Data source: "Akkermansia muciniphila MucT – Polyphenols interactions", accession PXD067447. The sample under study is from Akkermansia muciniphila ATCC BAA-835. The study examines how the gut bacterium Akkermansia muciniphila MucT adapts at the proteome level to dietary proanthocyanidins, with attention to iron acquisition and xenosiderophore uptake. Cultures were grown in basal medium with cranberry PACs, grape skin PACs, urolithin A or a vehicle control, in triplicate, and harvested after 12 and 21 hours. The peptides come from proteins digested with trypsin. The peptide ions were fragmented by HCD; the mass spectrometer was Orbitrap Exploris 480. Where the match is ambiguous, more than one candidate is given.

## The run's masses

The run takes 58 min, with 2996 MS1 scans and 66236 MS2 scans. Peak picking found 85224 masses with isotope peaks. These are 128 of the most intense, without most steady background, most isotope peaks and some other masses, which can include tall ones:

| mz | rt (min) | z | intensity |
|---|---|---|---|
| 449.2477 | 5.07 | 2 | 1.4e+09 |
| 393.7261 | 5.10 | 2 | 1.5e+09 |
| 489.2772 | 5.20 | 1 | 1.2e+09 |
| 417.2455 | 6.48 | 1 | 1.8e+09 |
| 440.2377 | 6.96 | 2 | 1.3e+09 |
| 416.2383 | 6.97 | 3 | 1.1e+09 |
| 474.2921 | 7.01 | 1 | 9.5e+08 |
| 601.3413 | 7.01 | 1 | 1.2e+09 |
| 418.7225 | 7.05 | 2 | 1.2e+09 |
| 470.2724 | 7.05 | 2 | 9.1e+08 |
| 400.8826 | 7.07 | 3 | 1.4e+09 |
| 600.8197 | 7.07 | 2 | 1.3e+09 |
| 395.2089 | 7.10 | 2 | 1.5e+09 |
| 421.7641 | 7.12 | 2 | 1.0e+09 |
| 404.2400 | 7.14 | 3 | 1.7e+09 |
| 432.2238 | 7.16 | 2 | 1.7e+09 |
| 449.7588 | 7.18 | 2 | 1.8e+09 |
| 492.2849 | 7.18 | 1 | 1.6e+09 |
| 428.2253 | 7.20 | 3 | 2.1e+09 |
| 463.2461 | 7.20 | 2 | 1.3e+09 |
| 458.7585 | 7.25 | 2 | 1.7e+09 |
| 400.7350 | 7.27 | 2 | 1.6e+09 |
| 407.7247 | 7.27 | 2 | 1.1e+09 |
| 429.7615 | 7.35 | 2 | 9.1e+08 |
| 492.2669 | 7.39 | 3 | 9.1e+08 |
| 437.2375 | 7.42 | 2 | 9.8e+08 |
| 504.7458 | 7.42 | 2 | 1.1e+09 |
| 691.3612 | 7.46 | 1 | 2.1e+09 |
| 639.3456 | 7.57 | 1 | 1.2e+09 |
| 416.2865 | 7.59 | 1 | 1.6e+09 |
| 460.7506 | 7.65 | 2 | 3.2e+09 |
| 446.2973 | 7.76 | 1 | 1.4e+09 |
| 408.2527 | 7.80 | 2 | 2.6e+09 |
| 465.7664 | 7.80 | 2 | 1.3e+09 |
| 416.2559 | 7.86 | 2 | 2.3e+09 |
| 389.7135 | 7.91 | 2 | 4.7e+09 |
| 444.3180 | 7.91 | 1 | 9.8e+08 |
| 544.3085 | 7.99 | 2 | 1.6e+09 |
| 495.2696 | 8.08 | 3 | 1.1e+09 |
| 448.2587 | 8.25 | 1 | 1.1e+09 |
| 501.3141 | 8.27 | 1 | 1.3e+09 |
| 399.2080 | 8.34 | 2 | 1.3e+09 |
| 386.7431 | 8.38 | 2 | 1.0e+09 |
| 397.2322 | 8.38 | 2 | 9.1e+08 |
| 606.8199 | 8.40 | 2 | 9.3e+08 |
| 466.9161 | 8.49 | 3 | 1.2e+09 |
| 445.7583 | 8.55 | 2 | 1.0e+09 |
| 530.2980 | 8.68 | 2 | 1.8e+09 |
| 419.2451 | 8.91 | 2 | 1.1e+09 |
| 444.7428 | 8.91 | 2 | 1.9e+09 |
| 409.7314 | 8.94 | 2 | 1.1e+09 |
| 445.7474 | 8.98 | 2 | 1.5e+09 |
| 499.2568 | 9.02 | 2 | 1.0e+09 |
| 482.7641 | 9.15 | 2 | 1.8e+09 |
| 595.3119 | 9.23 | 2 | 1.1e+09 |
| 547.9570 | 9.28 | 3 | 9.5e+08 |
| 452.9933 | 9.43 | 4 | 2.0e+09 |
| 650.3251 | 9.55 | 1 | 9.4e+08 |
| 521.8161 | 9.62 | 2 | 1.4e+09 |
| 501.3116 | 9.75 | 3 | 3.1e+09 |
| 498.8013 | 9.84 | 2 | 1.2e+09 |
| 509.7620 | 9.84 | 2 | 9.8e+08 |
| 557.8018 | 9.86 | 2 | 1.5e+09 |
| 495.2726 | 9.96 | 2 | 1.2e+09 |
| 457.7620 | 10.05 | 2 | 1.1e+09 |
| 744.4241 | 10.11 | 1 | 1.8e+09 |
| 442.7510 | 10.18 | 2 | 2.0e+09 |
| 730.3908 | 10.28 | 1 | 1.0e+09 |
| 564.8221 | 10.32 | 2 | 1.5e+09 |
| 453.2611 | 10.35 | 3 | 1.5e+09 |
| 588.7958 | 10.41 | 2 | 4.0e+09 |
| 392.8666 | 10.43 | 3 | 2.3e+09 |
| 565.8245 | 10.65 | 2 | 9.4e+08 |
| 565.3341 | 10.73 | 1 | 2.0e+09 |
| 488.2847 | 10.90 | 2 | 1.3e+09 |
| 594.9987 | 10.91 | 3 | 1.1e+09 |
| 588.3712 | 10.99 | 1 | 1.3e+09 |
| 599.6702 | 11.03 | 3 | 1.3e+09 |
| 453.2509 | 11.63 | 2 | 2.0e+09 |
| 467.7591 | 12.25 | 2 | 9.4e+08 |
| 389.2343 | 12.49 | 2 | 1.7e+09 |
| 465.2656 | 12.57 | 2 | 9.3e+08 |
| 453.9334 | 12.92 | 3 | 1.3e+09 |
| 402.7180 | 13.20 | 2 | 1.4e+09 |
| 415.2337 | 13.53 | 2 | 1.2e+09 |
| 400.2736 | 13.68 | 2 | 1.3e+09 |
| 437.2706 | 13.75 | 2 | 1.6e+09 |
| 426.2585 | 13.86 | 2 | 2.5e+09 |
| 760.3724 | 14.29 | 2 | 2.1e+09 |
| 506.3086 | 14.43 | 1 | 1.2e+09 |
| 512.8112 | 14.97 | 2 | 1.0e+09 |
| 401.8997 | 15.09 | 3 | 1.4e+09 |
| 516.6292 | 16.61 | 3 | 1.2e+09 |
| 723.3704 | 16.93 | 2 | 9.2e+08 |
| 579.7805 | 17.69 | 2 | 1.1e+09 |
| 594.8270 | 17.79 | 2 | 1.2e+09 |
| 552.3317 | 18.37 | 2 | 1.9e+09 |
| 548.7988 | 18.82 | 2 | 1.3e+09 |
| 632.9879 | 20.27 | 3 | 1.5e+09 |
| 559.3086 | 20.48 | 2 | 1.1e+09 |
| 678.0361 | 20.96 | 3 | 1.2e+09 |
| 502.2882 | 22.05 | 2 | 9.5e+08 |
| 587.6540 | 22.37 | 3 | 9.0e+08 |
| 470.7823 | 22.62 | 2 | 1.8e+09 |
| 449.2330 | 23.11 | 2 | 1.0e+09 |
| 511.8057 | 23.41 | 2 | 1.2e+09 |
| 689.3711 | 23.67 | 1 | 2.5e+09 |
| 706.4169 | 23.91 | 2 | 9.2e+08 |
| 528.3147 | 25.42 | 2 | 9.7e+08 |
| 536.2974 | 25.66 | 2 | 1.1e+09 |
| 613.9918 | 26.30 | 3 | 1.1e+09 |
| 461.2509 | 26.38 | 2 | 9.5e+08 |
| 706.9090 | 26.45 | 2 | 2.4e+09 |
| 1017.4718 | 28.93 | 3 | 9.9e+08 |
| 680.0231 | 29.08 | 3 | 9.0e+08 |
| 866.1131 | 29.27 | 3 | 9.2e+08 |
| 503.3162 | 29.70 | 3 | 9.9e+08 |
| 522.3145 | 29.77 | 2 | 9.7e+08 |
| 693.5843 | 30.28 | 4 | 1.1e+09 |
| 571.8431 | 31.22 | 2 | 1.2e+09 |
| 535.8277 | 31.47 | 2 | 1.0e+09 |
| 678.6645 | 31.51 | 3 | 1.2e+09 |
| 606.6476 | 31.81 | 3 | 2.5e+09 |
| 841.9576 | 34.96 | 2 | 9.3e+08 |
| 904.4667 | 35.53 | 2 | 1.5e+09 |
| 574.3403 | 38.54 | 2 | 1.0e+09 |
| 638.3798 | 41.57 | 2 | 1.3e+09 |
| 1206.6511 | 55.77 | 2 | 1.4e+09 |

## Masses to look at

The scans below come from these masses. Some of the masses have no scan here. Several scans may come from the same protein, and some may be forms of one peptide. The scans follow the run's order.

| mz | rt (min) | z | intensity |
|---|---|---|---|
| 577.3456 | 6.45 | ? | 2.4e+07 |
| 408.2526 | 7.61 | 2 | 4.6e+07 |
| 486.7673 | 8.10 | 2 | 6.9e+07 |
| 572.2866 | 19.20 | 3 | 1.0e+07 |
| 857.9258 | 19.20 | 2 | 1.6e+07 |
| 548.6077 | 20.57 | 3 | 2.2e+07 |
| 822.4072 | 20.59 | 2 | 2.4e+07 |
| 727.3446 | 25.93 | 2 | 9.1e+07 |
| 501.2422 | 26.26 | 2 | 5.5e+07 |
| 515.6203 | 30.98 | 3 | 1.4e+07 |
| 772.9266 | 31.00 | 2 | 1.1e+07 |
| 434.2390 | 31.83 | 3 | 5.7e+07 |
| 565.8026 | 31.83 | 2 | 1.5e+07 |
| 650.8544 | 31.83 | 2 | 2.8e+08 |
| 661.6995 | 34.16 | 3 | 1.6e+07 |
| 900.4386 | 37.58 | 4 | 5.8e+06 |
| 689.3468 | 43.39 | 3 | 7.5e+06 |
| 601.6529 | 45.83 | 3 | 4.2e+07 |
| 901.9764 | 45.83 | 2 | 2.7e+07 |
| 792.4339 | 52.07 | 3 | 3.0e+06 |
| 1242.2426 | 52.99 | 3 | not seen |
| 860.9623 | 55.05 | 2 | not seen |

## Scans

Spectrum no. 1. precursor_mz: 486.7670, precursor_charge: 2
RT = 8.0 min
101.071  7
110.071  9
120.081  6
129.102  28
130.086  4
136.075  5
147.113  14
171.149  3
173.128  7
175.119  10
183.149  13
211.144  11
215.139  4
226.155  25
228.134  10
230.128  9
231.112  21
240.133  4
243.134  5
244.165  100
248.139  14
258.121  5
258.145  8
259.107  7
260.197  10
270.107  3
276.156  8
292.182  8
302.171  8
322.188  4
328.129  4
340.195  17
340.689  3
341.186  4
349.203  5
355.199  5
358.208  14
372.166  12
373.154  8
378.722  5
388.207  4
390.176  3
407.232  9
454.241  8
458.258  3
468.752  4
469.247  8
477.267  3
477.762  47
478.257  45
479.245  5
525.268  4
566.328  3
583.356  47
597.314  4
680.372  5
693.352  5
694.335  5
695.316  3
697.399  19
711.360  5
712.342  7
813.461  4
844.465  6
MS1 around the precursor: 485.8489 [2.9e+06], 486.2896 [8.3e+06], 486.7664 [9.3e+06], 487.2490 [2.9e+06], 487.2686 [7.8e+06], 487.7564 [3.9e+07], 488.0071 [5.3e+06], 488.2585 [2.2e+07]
Plausible peptides:
1. QFNPKNPK - 99%
From: methylmalonyl-CoA mutase (Amuc_1983, B2UNS8)
Identified fragments: 101.071 [a1+]; 120.081 [imm. F]; 129.102 [y1-H2O+]; 130.086 [y1-NH3+]; 147.113 [y1+]; 226.155 [y2-H2O+]; 244.165 [y2+]; 248.139 [a2+]; 258.121 [b2-H2O+]; 259.107 [b2-NH3+]; 292.182 [y5++]; 340.195 [y3-H2O+]; 340.689 [y6-NH3++]; 349.203 [y6++]; 358.208 [y3+]; 372.166 [b3-H2O+]; 373.154 [b3-NH3+]; 390.176 [b3+]; 454.241 [int. NPKN]; 477.762 [p-H2O++]; 478.257 [p-NH3++]; 566.328 [y5-NH3+]; 583.356 [y5+]; 597.314 [b5-H2O+]; 680.372 [y6-NH3+]; 697.399 [y6+]; 711.360 [b6-H2O+]; 712.342 [b6-NH3+]; 844.465 [y7+]

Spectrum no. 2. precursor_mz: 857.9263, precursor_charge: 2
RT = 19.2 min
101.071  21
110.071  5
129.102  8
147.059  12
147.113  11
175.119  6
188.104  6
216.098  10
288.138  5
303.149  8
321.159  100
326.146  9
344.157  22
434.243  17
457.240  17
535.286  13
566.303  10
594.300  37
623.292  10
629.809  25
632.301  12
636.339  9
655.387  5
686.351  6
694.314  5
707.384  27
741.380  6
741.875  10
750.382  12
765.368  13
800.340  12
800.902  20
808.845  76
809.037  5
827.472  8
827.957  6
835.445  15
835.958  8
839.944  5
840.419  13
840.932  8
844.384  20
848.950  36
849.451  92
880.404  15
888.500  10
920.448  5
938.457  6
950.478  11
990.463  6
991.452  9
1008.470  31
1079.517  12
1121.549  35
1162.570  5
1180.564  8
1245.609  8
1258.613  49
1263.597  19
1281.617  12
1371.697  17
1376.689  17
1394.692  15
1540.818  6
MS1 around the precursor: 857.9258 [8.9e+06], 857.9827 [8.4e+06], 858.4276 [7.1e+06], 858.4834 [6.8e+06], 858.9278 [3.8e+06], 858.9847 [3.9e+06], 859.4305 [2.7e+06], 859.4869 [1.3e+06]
Plausible peptides:
1. NTQLHLQDETTIC[+71.0371]K - 90%
From: methylmalonyl-CoA mutase (Amuc_1983, B2UNS8)
Identified fragments: 101.071 [imm. Q]; 110.071 [imm. H]; 129.102 [y1-H2O+]; 147.113 [y1+]; 188.104 [a2+]; 216.098 [b2+]; 288.138 [int. IC[+71.0371]]; 303.149 [y2-H2O+]; 321.159 [y2+]; 326.146 [b3-H2O+]; 344.157 [b3+]; 434.243 [y3+]; 457.240 [b4+]; 535.286 [y4+]; 566.303 [a5+]; 594.300 [b5+]; 629.809 [y10++]; 632.301 [b11-H2O++]; 636.339 [y5+]; 686.351 [y11++]; 707.384 [b6+]; 741.380 [y12-H2O++]; 741.875 [y12-NH3++]; 750.382 [y12++]; 800.902 [y13++]; 835.445 [b7+]; 880.404 [y7+]; 950.478 [b8+]; 990.463 [y8-H2O+]; 991.452 [y8-NH3+]; 1008.470 [y8+]; 1079.517 [b9+]; 1121.549 [y9+]; 1180.564 [b10+]; 1258.613 [y10+]; 1263.597 [b11-H2O+]; 1281.617 [b11+]; 1371.697 [y11+]; 1376.689 [b12-H2O+]; 1394.692 [b12+]

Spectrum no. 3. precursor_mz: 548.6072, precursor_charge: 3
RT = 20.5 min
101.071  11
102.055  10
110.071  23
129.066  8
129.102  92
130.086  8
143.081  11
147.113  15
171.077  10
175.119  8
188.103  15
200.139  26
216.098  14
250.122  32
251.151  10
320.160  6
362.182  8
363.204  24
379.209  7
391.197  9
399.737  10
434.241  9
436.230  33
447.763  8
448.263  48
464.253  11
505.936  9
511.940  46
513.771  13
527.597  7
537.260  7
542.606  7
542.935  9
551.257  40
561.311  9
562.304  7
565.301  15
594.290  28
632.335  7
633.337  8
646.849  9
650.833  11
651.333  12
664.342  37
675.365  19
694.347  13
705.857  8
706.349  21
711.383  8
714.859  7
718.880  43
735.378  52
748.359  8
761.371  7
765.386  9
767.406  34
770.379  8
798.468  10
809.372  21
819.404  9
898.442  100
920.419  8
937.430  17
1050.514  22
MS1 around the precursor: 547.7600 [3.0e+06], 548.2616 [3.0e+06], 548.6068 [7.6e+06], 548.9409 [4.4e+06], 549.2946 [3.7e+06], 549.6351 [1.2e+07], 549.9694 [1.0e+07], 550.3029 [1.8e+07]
Compared with scan 2, the neutral mass is about 71.04 Da lighter. Recurring here: that scan's b2+ and y1+. Moved by the same mass: that scan's y2+ to 250.122, y3+ to 363.204, y4+ to 464.253, y5+ to 565.301, y7+ to 809.372.
Plausible peptides:
1. NTQLHLQDETTICK - 99%
From: methylmalonyl-CoA mutase (Amuc_1983, B2UNS8)
Identified fragments: 101.071 [imm. Q]; 102.055 [imm. E]; 110.071 [imm. H]; 129.102 [y1-H2O+]; 130.086 [y1-NH3+]; 147.113 [y1+]; 188.103 [a2+]; 216.098 [b2+]; 250.122 [y2+]; 363.204 [y3+]; 379.209 [int. QLH]; 464.253 [y4+]; 542.606 [p-H2O+++]; 542.935 [p-NH3+++]; 565.301 [y5+]; 650.833 [y11++]; 651.333 [y11++ iso1]; 694.347 [y6+]; 705.857 [y12-H2O++]; 706.349 [y12-NH3++]; 714.859 [y12++]; 765.386 [y13++]; 809.372 [y7+]; 937.430 [y8+]; 1050.514 [y9+]

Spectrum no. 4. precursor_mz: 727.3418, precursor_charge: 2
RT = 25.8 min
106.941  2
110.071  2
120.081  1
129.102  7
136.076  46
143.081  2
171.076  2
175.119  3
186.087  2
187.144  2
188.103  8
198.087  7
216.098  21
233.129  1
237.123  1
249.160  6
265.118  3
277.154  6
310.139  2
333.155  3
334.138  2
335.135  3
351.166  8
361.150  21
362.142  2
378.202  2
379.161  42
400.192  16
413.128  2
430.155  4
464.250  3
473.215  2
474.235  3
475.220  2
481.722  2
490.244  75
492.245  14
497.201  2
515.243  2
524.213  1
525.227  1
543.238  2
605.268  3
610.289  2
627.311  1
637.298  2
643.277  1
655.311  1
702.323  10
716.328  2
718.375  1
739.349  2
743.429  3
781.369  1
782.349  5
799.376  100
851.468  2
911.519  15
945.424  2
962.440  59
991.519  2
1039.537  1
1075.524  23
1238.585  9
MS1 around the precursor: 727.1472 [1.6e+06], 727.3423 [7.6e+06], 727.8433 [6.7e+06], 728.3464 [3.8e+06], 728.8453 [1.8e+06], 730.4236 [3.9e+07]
Plausible peptides:
1. NTYIYPPDPSMR - 99%
From: methylmalonyl-CoA mutase (Amuc_1983, B2UNS8)
Identified fragments: 136.076 [imm. Y]; 175.119 [y1+]; 188.103 [a2+]; 198.087 [b2-H2O+]; 216.098 [b2+]; 237.123 [int. TY-CO]; 249.160 [int. YI-CO]; 265.118 [int. TY]; 277.154 [int. YI]; 310.139 [int. PPD]; 351.166 [a3+]; 361.150 [b3-H2O+]; 378.202 [int. TYI]; 379.161 [b3+]; 400.192 [y7++]; 464.250 [a4+]; 473.215 [y4-NH3+]; 474.235 [b4-H2O+]; 475.220 [b4-NH3+]; 481.722 [y8++]; 490.244 [y4+]; 492.245 [b4+]; 605.268 [y5+]; 627.311 [a5+]; 637.298 [b5-H2O+]; 655.311 [b5+]; 702.323 [y6+]; 781.369 [y7-H2O+]; 782.349 [y7-NH3+]; 799.376 [y7+]; 962.440 [y8+]; 1075.524 [y9+]; 1238.585 [y10+]

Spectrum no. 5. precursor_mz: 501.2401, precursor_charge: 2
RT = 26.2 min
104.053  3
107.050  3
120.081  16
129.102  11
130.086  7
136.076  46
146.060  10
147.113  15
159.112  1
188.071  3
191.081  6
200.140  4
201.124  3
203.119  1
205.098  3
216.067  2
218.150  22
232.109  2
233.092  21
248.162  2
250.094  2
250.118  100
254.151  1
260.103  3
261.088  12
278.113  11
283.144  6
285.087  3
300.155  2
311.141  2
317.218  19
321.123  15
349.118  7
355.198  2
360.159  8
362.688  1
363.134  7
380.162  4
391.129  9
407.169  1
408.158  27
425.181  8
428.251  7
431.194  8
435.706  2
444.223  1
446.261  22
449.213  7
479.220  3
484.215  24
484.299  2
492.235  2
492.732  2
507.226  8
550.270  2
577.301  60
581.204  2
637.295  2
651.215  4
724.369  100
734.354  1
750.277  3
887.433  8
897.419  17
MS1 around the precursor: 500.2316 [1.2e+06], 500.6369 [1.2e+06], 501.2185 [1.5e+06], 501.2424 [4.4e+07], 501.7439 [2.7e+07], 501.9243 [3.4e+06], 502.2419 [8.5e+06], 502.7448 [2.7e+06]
Plausible peptides:
1. NYFMEVAK - 99%
From: methylmalonyl-CoA mutase (Amuc_1983, B2UNS8)
Identified fragments: 104.053 [imm. M]; 120.081 [imm. F]; 129.102 [y1-H2O+]; 130.086 [y1-NH3+]; 136.076 [imm. Y]; 147.113 [y1+]; 200.140 [y2-H2O+]; 201.124 [y2-NH3+]; 218.150 [y2+]; 250.118 [a2+]; 260.103 [b2-H2O+]; 261.088 [b2-NH3+]; 278.113 [b2+]; 283.144 [int. YF-CO]; 300.155 [int. EVA]; 311.141 [int. YF]; 317.218 [y3+]; 360.159 [int. MEV]; 362.688 [y6++]; 407.169 [b3-H2O+]; 408.158 [b3-NH3+]; 425.181 [b3+]; 428.251 [y4-H2O+]; 431.194 [int. MEVA]; 435.706 [y7-NH3++]; 444.223 [y7++]; 446.261 [y4+]; 492.235 [p-H2O++]; 492.732 [p-NH3++]; 507.226 [int. FMEV]; 577.301 [y5+]; 724.369 [y6+]; 887.433 [y7+]

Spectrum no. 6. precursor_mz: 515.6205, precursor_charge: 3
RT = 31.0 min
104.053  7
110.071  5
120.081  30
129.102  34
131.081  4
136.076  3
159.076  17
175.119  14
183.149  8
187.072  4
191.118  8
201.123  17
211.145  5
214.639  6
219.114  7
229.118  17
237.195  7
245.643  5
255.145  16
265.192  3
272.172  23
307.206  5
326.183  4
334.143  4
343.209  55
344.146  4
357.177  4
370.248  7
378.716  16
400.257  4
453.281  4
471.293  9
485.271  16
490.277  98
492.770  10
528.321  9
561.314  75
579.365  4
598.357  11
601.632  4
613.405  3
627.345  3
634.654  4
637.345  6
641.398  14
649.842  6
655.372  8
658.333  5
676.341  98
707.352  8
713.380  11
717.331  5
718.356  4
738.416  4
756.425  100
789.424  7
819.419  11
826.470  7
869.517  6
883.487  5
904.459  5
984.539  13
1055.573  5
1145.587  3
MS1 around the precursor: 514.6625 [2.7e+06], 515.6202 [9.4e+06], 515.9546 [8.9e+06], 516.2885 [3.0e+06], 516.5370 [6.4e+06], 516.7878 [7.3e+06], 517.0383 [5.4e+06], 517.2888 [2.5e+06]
Plausible peptides:
1. TGIKAGIDIDAFAPR - 99%
From: methylmalonyl-CoA mutase (Amuc_1983, B2UNS8)
Identified fragments: 120.081 [imm. F]; 131.081 [a2+]; 159.076 [b2+]; 175.119 [y1+]; 187.072 [int. DA]; 191.118 [int. AF-CO]; 201.123 [int. ID-CO]; 219.114 [int. AF]; 229.118 [int. ID]; 245.643 [y4++]; 255.145 [y2-NH3+]; 272.172 [y2+]; 326.183 [y3-NH3+]; 343.209 [y3+]; 344.146 [int. DID]; 357.177 [int. AGID]; 378.716 [b8++]; 400.257 [b4+]; 453.281 [b5-H2O+]; 471.293 [b5+]; 490.277 [y4+]; 492.770 [b10++]; 561.314 [y5+]; 613.405 [a7+]; 637.345 [b13++]; 641.398 [b7+]; 658.333 [y6-H2O+]; 676.341 [y6+]; 738.416 [b8-H2O+]; 756.425 [b8+]; 789.424 [y7+]; 869.517 [b9+]; 904.459 [y8+]; 984.539 [b10+]; 1055.573 [b11+]; 1145.587 [y11+]

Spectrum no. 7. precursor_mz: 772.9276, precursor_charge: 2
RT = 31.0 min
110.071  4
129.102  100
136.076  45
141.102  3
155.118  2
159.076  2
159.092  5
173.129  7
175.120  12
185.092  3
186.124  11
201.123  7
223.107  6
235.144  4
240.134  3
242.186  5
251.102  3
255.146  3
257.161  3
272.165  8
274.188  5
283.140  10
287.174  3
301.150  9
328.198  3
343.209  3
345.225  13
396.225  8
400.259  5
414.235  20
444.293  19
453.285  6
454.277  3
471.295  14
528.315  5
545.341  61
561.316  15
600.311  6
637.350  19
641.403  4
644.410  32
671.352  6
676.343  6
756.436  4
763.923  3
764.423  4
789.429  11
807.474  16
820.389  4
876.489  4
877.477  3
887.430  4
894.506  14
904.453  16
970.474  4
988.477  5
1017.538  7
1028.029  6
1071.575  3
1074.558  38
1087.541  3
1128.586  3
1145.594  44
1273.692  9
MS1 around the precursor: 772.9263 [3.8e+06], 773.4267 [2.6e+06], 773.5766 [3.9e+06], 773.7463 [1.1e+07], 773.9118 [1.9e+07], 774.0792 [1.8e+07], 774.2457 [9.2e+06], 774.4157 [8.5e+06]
The same neutral mass as scan 6, in a different charge state and at about the same time. The peaks in common include scan 6's b13++, y1+, y3+, y5+, y6+, y7+, y8+ and y11+.
Plausible peptides:
1. TGIKAGIDIDAFAPR - 99%
From: methylmalonyl-CoA mutase (Amuc_1983, B2UNS8)
Identified fragments: 159.076 [b2+]; 175.120 [y1+]; 255.146 [y2-NH3+]; 257.161 [int. KAG]; 272.165 [b3+]; 343.209 [y3+]; 400.259 [b4+]; 453.285 [b5-H2O+]; 471.295 [b5+]; 528.315 [b6+]; 561.316 [y5+]; 637.350 [b13++]; 641.403 [b7+]; 676.343 [y6+]; 756.436 [b8+]; 763.923 [p-H2O++]; 764.423 [p-NH3++]; 789.429 [y7+]; 887.430 [y8-NH3+]; 904.453 [y8+]; 1017.538 [y9+]; 1074.558 [y10+]; 1128.586 [y11-NH3+]; 1145.594 [y11+]; 1273.692 [b13+]

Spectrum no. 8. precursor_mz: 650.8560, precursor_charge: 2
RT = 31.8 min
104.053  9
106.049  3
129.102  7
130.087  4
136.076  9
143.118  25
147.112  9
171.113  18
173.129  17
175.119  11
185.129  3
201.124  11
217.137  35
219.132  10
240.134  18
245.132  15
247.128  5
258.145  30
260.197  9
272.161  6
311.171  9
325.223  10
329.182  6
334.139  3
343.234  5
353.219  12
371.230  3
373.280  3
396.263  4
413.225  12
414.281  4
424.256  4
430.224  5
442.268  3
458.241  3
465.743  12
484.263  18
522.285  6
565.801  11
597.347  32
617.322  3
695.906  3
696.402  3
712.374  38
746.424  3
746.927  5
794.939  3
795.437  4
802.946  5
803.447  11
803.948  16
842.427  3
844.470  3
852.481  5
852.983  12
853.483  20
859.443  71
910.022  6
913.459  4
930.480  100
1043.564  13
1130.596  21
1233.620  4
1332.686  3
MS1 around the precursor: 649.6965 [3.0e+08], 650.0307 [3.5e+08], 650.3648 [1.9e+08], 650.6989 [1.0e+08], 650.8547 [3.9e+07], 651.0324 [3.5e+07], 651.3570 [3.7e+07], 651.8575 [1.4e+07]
Plausible peptides:
1. GLSIAFDLATHR - 99%
From: methylmalonyl-CoA mutase (Amuc_1983, B2UNS8)
Identified fragments: 143.118 [a2+]; 171.113 [b2+]; 173.129 [int. LS-CO]; 175.119 [y1+]; 185.129 [int. IA]; 201.124 [int. LS]; 240.134 [b3-H2O+]; 258.145 [b3+]; 272.161 [int. SIA]; 334.139 [int. AFD]; 343.234 [a4+]; 353.219 [b4-H2O+]; 371.230 [b4+]; 413.225 [y3+]; 424.256 [b5-H2O+]; 430.224 [y7++]; 442.268 [b5+]; 465.743 [y8++]; 484.263 [y4+]; 522.285 [y9++]; 565.801 [y10++]; 597.347 [y5+]; 712.374 [y6+]; 859.443 [y7+]; 913.459 [y8-NH3+]; 930.480 [y8+]; 1043.564 [y9+]; 1130.596 [y10+]

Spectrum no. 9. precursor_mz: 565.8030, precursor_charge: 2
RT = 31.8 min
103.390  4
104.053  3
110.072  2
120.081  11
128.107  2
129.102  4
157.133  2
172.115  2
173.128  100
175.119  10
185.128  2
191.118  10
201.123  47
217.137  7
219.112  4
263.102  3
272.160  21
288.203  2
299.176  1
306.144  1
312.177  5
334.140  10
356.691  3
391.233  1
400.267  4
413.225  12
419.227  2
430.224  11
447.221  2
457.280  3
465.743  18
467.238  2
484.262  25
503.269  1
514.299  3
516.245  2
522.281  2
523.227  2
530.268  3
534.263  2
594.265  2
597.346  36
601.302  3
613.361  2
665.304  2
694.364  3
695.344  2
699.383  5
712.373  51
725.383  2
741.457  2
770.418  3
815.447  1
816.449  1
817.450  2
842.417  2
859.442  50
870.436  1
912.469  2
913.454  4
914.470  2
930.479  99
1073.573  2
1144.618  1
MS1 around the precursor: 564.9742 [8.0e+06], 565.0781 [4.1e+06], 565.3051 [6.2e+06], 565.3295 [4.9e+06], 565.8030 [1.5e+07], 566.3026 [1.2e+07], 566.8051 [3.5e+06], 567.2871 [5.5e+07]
Compared with scan 8, the neutral mass is about 170.11 Da lighter. The two peak together, so the shorter may have broken off the longer in the ion source. Recurring here: scan 8's y4+, y5+, y6+, y7+, y7++, y8+, y8++ and y9++. Moved by the same mass: scan 8's b4+ to 201.123 (b2+ here), b5+ to 272.160 (b3+ here).
Plausible peptides:
1. SIAFDLATHR - 99%
From: methylmalonyl-CoA mutase (Amuc_1983, B2UNS8)
Identified fragments: 110.072 [imm. H]; 120.081 [imm. F]; 157.133 [int. IA-CO]; 173.128 [a2+]; 175.119 [y1+]; 185.128 [int. IA]; 191.118 [int. AF-CO]; 201.123 [b2+]; 219.112 [int. AF]; 263.102 [int. FD]; 272.160 [b3+]; 299.176 [y5++]; 312.177 [y2+]; 334.140 [int. AFD]; 356.691 [y6++]; 391.233 [a4+]; 413.225 [y3+]; 419.227 [b4+]; 430.224 [y7++]; 447.221 [int. IAFD]; 465.743 [y8++]; 467.238 [y4-NH3+]; 484.262 [y4+]; 516.245 [b5-H2O+]; 522.281 [y9++]; 597.346 [y5+]; 694.364 [y6-H2O+]; 695.344 [y6-NH3+]; 712.373 [y6+]; 842.417 [y7-NH3+]; 859.442 [y7+]; 912.469 [y8-H2O+]; 913.454 [y8-NH3+]; 930.479 [y8+]

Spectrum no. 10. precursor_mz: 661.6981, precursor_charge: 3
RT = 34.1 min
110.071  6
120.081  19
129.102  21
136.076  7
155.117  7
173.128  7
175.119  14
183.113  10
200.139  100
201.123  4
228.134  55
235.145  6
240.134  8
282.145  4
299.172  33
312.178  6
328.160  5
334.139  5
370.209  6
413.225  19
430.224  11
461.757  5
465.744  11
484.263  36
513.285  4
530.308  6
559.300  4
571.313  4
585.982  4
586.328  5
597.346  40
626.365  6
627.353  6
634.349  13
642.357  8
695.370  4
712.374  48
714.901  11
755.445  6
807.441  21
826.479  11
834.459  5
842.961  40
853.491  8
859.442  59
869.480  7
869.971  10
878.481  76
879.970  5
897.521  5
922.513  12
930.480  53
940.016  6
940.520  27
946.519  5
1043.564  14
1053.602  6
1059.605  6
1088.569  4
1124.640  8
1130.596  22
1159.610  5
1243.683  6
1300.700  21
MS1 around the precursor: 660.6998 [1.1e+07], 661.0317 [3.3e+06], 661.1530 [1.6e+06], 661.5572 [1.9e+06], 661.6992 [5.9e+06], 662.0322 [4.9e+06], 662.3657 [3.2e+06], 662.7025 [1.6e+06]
Compared with scan 8, this peptide measures about 682.38 Da heavier. The peaks in common include that scan's y5+, y6+, y7+, y7++, y8+, y8++, y9+ and y10+. Shifted by that mass: scan 8's b2+ to 853.491 (b9+ here), b3+ to 940.520 (b10+ here), b4+ to 1053.602 (b11+ here), b5+ to 1124.640 (b12+ here).
Plausible peptides:
1. NLAAGQKGLSIAFDLATHR - 99%
From: methylmalonyl-CoA mutase (Amuc_1983, B2UNS8)
Identified fragments: 110.071 [imm. H]; 120.081 [imm. F]; 173.128 [int. LS-CO]; 175.119 [y1+]; 183.113 [int. LS-H2O]; 200.139 [a2+]; 201.123 [int. LS]; 228.134 [b2+]; 282.145 [b3-NH3+]; 299.172 [b3+]; 312.178 [y2+]; 328.160 [int. AAGQ]; 334.139 [int. AFD]; 370.209 [b4+]; 413.225 [y3+]; 430.224 [y7++]; 461.757 [b10-H2O++]; 465.744 [y8++]; 484.263 [y4+]; 513.285 [y9-H2O++]; 597.346 [y5+]; 627.353 [b13-H2O++]; 712.374 [y6+]; 714.901 [y13++]; 807.441 [y15++]; 842.961 [y16++]; 853.491 [b9+]; 859.442 [y7+]; 869.480 [y17-H2O++]; 869.971 [y17-NH3++]; 878.481 [y17++]; 922.513 [b10-H2O+]; 930.480 [y8+]; 940.520 [b10+]; 1043.564 [y9+]; 1053.602 [b11+]; 1124.640 [b12+]; 1130.596 [y10+]; 1243.683 [y11+]; 1300.700 [y12+]

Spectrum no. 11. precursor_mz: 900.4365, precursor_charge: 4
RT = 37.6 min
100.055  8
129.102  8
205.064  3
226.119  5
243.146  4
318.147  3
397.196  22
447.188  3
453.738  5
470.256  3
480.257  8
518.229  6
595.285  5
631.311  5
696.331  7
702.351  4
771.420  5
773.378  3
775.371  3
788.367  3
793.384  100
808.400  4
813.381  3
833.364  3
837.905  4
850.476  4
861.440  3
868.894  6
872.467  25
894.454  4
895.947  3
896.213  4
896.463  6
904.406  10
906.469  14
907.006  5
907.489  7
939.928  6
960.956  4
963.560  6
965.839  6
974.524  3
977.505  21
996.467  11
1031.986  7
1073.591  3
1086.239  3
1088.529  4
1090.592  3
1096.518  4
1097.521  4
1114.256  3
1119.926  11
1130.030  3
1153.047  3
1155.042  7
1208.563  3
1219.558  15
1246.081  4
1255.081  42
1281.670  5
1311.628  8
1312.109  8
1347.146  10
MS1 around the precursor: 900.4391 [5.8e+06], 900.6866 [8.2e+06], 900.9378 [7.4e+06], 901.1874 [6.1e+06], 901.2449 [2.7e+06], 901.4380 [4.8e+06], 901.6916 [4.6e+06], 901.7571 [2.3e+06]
Plausible peptides:
1. TCIEALAAAC[+71.0371]GHTQSLHTNSLDEAIALPTDFSAR - 55%
From: methylmalonyl-CoA mutase (Amuc_1983, B2UNS8), if the peptide is right
Identified fragments: 205.064 [b2+]; 318.147 [b3+]; 397.196 [y7++]; 447.188 [b4+]; 453.738 [y8++]; 480.257 [y4+]; 518.229 [b5+]; 595.285 [y5+]; 631.311 [b6+]; 696.331 [y6+]; 702.351 [b7+]; 773.378 [b8+]; 775.371 [y7-H2O+]; 793.384 [y7+]; 813.381 [b23+++]; 906.469 [y8+]; 977.505 [y9+]; 1031.986 [b20-H2O++]; 1088.529 [b21-H2O++]; 1090.592 [y10+]; 1097.521 [b21++]; 1155.042 [b22++]; 1219.558 [b23++]; 1246.081 [b24-H2O++]; 1255.081 [b24++]; 1311.628 [b25++]; 1347.146 [b26++]

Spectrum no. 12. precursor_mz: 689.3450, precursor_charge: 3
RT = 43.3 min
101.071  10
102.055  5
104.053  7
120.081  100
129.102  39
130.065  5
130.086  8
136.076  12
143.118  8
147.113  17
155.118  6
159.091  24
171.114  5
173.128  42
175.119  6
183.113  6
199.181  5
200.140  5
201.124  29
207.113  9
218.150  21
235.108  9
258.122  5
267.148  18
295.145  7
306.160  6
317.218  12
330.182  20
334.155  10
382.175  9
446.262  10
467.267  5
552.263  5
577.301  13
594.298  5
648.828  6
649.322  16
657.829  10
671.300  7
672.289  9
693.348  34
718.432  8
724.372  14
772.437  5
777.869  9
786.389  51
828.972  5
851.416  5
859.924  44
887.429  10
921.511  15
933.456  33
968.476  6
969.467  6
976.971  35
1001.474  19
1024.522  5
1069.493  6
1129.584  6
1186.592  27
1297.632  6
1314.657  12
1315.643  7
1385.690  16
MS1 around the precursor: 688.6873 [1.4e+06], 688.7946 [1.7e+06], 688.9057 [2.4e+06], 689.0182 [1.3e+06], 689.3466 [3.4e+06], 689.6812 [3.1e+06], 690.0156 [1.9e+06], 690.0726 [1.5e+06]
Against scan 5, this peptide measures about 1064.55 Da heavier. The peaks in common include scan 5's y1+, y2+, y3+, y4+, y5+, y6+ and y7+.
Plausible peptides:
1. LSFFWAQGKNYFMEVAK - 99%
From: methylmalonyl-CoA mutase (Amuc_1983, B2UNS8)
Identified fragments: 101.071 [imm. Q]; 102.055 [imm. E]; 104.053 [imm. M]; 120.081 [imm. F]; 129.102 [y1-H2O+]; 130.086 [y1-NH3+]; 136.076 [imm. Y]; 143.118 [int. VA-CO]; 147.113 [y1+]; 159.091 [imm. W]; 171.114 [int. VA]; 173.128 [a2+]; 183.113 [b2-H2O+]; 200.140 [y2-H2O+]; 201.124 [b2+]; 207.113 [int. SF-CO]; 218.150 [y2+]; 235.108 [int. SF]; 258.122 [int. WA]; 267.148 [int. FF-CO]; 295.145 [int. FF]; 306.160 [int. FW-CO]; 317.218 [y3+]; 330.182 [b3-H2O+]; 334.155 [int. FW]; 382.175 [int. SFF]; 446.262 [y4+]; 552.263 [int. FFWA]; 577.301 [y5+]; 648.828 [y11-H2O++]; 649.322 [y11-NH3++]; 657.829 [y11++]; 693.348 [y12++]; 724.372 [y6+]; 777.869 [y13-NH3++]; 786.389 [y13++]; 851.416 [y14-NH3++]; 859.924 [y14++]; 887.429 [y7+]; 933.456 [y15++]; 976.971 [y16++]; 1001.474 [y8+]; 1186.592 [y10+]; 1297.632 [y11-NH3+]; 1314.657 [y11+]; 1385.690 [y12+]

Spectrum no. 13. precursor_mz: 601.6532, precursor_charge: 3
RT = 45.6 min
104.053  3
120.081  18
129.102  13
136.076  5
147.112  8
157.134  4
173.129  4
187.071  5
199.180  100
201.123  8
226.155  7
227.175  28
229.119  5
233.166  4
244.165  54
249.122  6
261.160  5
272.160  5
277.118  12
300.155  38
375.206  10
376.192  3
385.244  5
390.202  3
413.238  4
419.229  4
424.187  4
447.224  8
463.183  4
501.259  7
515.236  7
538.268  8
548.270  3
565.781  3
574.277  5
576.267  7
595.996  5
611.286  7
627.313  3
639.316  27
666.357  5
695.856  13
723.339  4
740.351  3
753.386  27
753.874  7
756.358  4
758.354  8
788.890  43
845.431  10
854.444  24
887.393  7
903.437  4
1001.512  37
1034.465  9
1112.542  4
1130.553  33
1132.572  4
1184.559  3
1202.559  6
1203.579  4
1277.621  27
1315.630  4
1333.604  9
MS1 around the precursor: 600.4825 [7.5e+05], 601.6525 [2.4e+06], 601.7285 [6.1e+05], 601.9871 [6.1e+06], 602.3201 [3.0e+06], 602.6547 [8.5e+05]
Plausible peptides:
1. IIADIFEFTSKYMPK - 99%
From: methylmalonyl-CoA mutase (Amuc_1983, B2UNS8)
Identified fragments: 104.053 [imm. M]; 120.081 [imm. F]; 129.102 [y1-H2O+]; 136.076 [imm. Y]; 147.112 [y1+]; 187.071 [int. AD]; 199.180 [a2+]; 201.123 [int. DI-CO]; 226.155 [y2-H2O+]; 227.175 [b2+]; 229.119 [int. DI]; 233.166 [int. IF-CO]; 244.165 [y2+]; 249.122 [int. FT]; 261.160 [int. IF]; 277.118 [int. FE]; 300.155 [int. IAD]; 375.206 [y3+]; 385.244 [a4+]; 390.202 [int. IFE]; 413.238 [b4+]; 424.187 [int. FEF]; 447.224 [int. ADIF]; 501.259 [y8++]; 538.268 [y4+]; 565.781 [y9++]; 639.316 [y10++]; 666.357 [y5+]; 695.856 [y11++]; 788.890 [y13++]; 845.431 [y14++]; 854.444 [y7+]; 1001.512 [y8+]; 1112.542 [y9-H2O+]; 1130.553 [y9+]; 1277.621 [y10+]

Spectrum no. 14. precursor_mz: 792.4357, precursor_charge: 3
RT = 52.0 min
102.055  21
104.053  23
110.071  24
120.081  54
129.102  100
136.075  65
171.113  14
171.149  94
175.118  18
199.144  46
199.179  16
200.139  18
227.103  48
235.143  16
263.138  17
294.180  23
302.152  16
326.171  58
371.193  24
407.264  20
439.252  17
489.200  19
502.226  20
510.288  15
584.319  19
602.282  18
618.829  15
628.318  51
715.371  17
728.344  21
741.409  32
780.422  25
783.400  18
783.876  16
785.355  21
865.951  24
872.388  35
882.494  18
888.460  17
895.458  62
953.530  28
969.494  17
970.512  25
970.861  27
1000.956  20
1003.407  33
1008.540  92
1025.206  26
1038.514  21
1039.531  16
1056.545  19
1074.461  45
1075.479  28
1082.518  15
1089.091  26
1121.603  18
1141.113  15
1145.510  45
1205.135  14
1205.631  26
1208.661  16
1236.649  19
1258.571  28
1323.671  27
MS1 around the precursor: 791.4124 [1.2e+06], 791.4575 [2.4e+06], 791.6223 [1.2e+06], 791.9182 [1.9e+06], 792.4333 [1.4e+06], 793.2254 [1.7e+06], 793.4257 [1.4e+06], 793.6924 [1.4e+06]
Plausible peptides:
1. VVGDVGKAGVAVDSILDMEILFK - 99%
From: methylmalonyl-CoA mutase (Amuc_1983, B2UNS8)
Identified fragments: 102.055 [imm. E]; 104.053 [imm. M]; 120.081 [imm. F]; 129.102 [y1-H2O+]; 171.149 [a2+]; 199.144 [b2+]; 294.180 [y2+]; 371.193 [b4+]; 407.264 [y3+]; 489.200 [int. LDME]; 584.319 [b13++]; 618.829 [b14-H2O++]; 780.422 [y6+]; 882.494 [b10+]; 895.458 [y7+]; 953.530 [b11+]; 1008.540 [y8+]; 1089.091 [y21++]; 1208.661 [y10+]; 1236.649 [b14-H2O+]; 1323.671 [y11+]

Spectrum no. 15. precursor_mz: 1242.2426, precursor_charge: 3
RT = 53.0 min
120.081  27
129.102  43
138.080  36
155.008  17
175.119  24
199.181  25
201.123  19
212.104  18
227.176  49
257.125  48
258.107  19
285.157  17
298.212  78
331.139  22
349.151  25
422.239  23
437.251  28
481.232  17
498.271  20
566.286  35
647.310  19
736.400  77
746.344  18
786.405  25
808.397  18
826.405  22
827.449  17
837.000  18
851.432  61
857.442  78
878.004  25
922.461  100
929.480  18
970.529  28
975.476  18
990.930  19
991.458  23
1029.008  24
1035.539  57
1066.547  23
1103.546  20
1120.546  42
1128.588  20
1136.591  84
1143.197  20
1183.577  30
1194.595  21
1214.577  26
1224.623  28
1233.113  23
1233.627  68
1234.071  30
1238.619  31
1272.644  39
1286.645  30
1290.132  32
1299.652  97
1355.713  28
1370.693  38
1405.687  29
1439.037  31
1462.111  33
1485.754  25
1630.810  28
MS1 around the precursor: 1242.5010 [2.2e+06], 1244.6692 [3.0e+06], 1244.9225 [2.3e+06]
Plausible peptides:
1. FNSISISGYHMQEAGATADLEMAYTLADGLEYVR with an M+1 precursor - 45%
2. FNSISISGYHMQ[+0.9840]EAGATADLEMAYTLADGLEYVR - 40%
From: methylmalonyl-CoA mutase (Amuc_1983, B2UNS8)
Identified fragments under the best match: 120.081 [imm. F]; 175.119 [y1+]; 258.107 [int. EAG]; 331.139 [b3-H2O+]; 349.151 [b3+]; 437.251 [y3+]; 566.286 [y4+]; 736.400 [y6+]; 851.432 [y7+]; 922.461 [y8+]; 990.930 [b19++]; 1035.539 [y9+]; 1136.591 [y10+]; 1299.652 [y11+]; 1370.693 [y12+]

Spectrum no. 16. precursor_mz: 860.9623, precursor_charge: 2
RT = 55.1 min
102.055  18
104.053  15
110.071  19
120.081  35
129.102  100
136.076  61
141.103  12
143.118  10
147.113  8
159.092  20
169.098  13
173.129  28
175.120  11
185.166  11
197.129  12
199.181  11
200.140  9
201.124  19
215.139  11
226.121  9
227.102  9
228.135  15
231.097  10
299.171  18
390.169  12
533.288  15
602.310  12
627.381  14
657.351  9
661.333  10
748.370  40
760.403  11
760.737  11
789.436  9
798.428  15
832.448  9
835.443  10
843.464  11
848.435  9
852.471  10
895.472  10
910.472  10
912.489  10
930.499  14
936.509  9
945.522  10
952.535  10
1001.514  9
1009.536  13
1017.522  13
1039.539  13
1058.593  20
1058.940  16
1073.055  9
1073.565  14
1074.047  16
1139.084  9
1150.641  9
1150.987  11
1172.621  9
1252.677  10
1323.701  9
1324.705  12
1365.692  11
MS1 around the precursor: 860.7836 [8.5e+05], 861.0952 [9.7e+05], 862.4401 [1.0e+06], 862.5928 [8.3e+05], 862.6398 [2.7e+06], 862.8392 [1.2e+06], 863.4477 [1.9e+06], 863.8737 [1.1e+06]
Plausible peptides:
1. AGVAVDSILDMEILFK - 90%
From: methylmalonyl-CoA mutase (Amuc_1983, B2UNS8)
Identified fragments: 102.055 [imm. E]; 104.053 [imm. M]; 120.081 [imm. F]; 129.102 [y1-H2O+]; 147.113 [y1+]; 200.140 [a3+]; 228.135 [b3+]; 299.171 [b4+]; 895.472 [y7+]; 1323.701 [y11+]; 1324.705 [y11+ iso1]

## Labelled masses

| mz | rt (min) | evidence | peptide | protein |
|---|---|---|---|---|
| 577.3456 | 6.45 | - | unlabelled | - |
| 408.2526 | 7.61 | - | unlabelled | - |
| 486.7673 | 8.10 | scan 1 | QFNPKNPK | methylmalonyl-CoA mutase (B2UNS8) |
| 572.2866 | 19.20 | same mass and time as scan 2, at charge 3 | NTQLHLQDETTIC[+71.0371]K | methylmalonyl-CoA mutase (B2UNS8) |
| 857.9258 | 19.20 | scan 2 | NTQLHLQDETTIC[+71.0371]K | methylmalonyl-CoA mutase (B2UNS8) |
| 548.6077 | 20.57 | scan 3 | NTQLHLQDETTICK | methylmalonyl-CoA mutase (B2UNS8) |
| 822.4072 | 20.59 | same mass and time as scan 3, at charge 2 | NTQLHLQDETTICK | methylmalonyl-CoA mutase (B2UNS8) |
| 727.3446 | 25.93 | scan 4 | NTYIYPPDPSMR | methylmalonyl-CoA mutase (B2UNS8) |
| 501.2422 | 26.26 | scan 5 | NYFMEVAK | methylmalonyl-CoA mutase (B2UNS8) |
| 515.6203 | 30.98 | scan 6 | TGIKAGIDIDAFAPR | methylmalonyl-CoA mutase (B2UNS8) |
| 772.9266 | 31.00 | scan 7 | TGIKAGIDIDAFAPR | methylmalonyl-CoA mutase (B2UNS8) |
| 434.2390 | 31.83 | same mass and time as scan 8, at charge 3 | GLSIAFDLATHR | methylmalonyl-CoA mutase (B2UNS8) |
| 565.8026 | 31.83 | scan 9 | SIAFDLATHR | methylmalonyl-CoA mutase (B2UNS8) |
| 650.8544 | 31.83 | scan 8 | GLSIAFDLATHR | methylmalonyl-CoA mutase (B2UNS8) |
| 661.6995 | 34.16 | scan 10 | NLAAGQKGLSIAFDLATHR | methylmalonyl-CoA mutase (B2UNS8) |
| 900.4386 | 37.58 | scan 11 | TCIEALAAAC[+71.0371]GHTQSLHTNSLDEAIALPTDFSAR (uncertain) | methylmalonyl-CoA mutase (B2UNS8), if the peptide is right |
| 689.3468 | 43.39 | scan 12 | LSFFWAQGKNYFMEVAK | methylmalonyl-CoA mutase (B2UNS8) |
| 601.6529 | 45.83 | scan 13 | IIADIFEFTSKYMPK | methylmalonyl-CoA mutase (B2UNS8) |
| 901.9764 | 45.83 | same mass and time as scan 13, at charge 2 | IIADIFEFTSKYMPK | methylmalonyl-CoA mutase (B2UNS8) |
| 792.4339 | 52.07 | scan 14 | VVGDVGKAGVAVDSILDMEILFK | methylmalonyl-CoA mutase (B2UNS8) |
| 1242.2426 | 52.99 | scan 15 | FNSISISGYHMQEAGATADLEMAYTLADGLEYVR with an M+1 precursor (uncertain) | methylmalonyl-CoA mutase (B2UNS8) |
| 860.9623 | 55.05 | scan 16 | AGVAVDSILDMEILFK | methylmalonyl-CoA mutase (B2UNS8) |

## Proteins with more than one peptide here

- Scans 1, 2, 3, 4, 5, 6, 7, 8, 9, 10, 12, 13, 14, 15 and 16: 13 peptides of methylmalonyl-CoA mutase (Amuc_1983, B2UNS8). These scans cover residues 96-114, 123-145, 199-291, 305-312 and 376-389 of its 714 residues. Scan 11 may belong here too.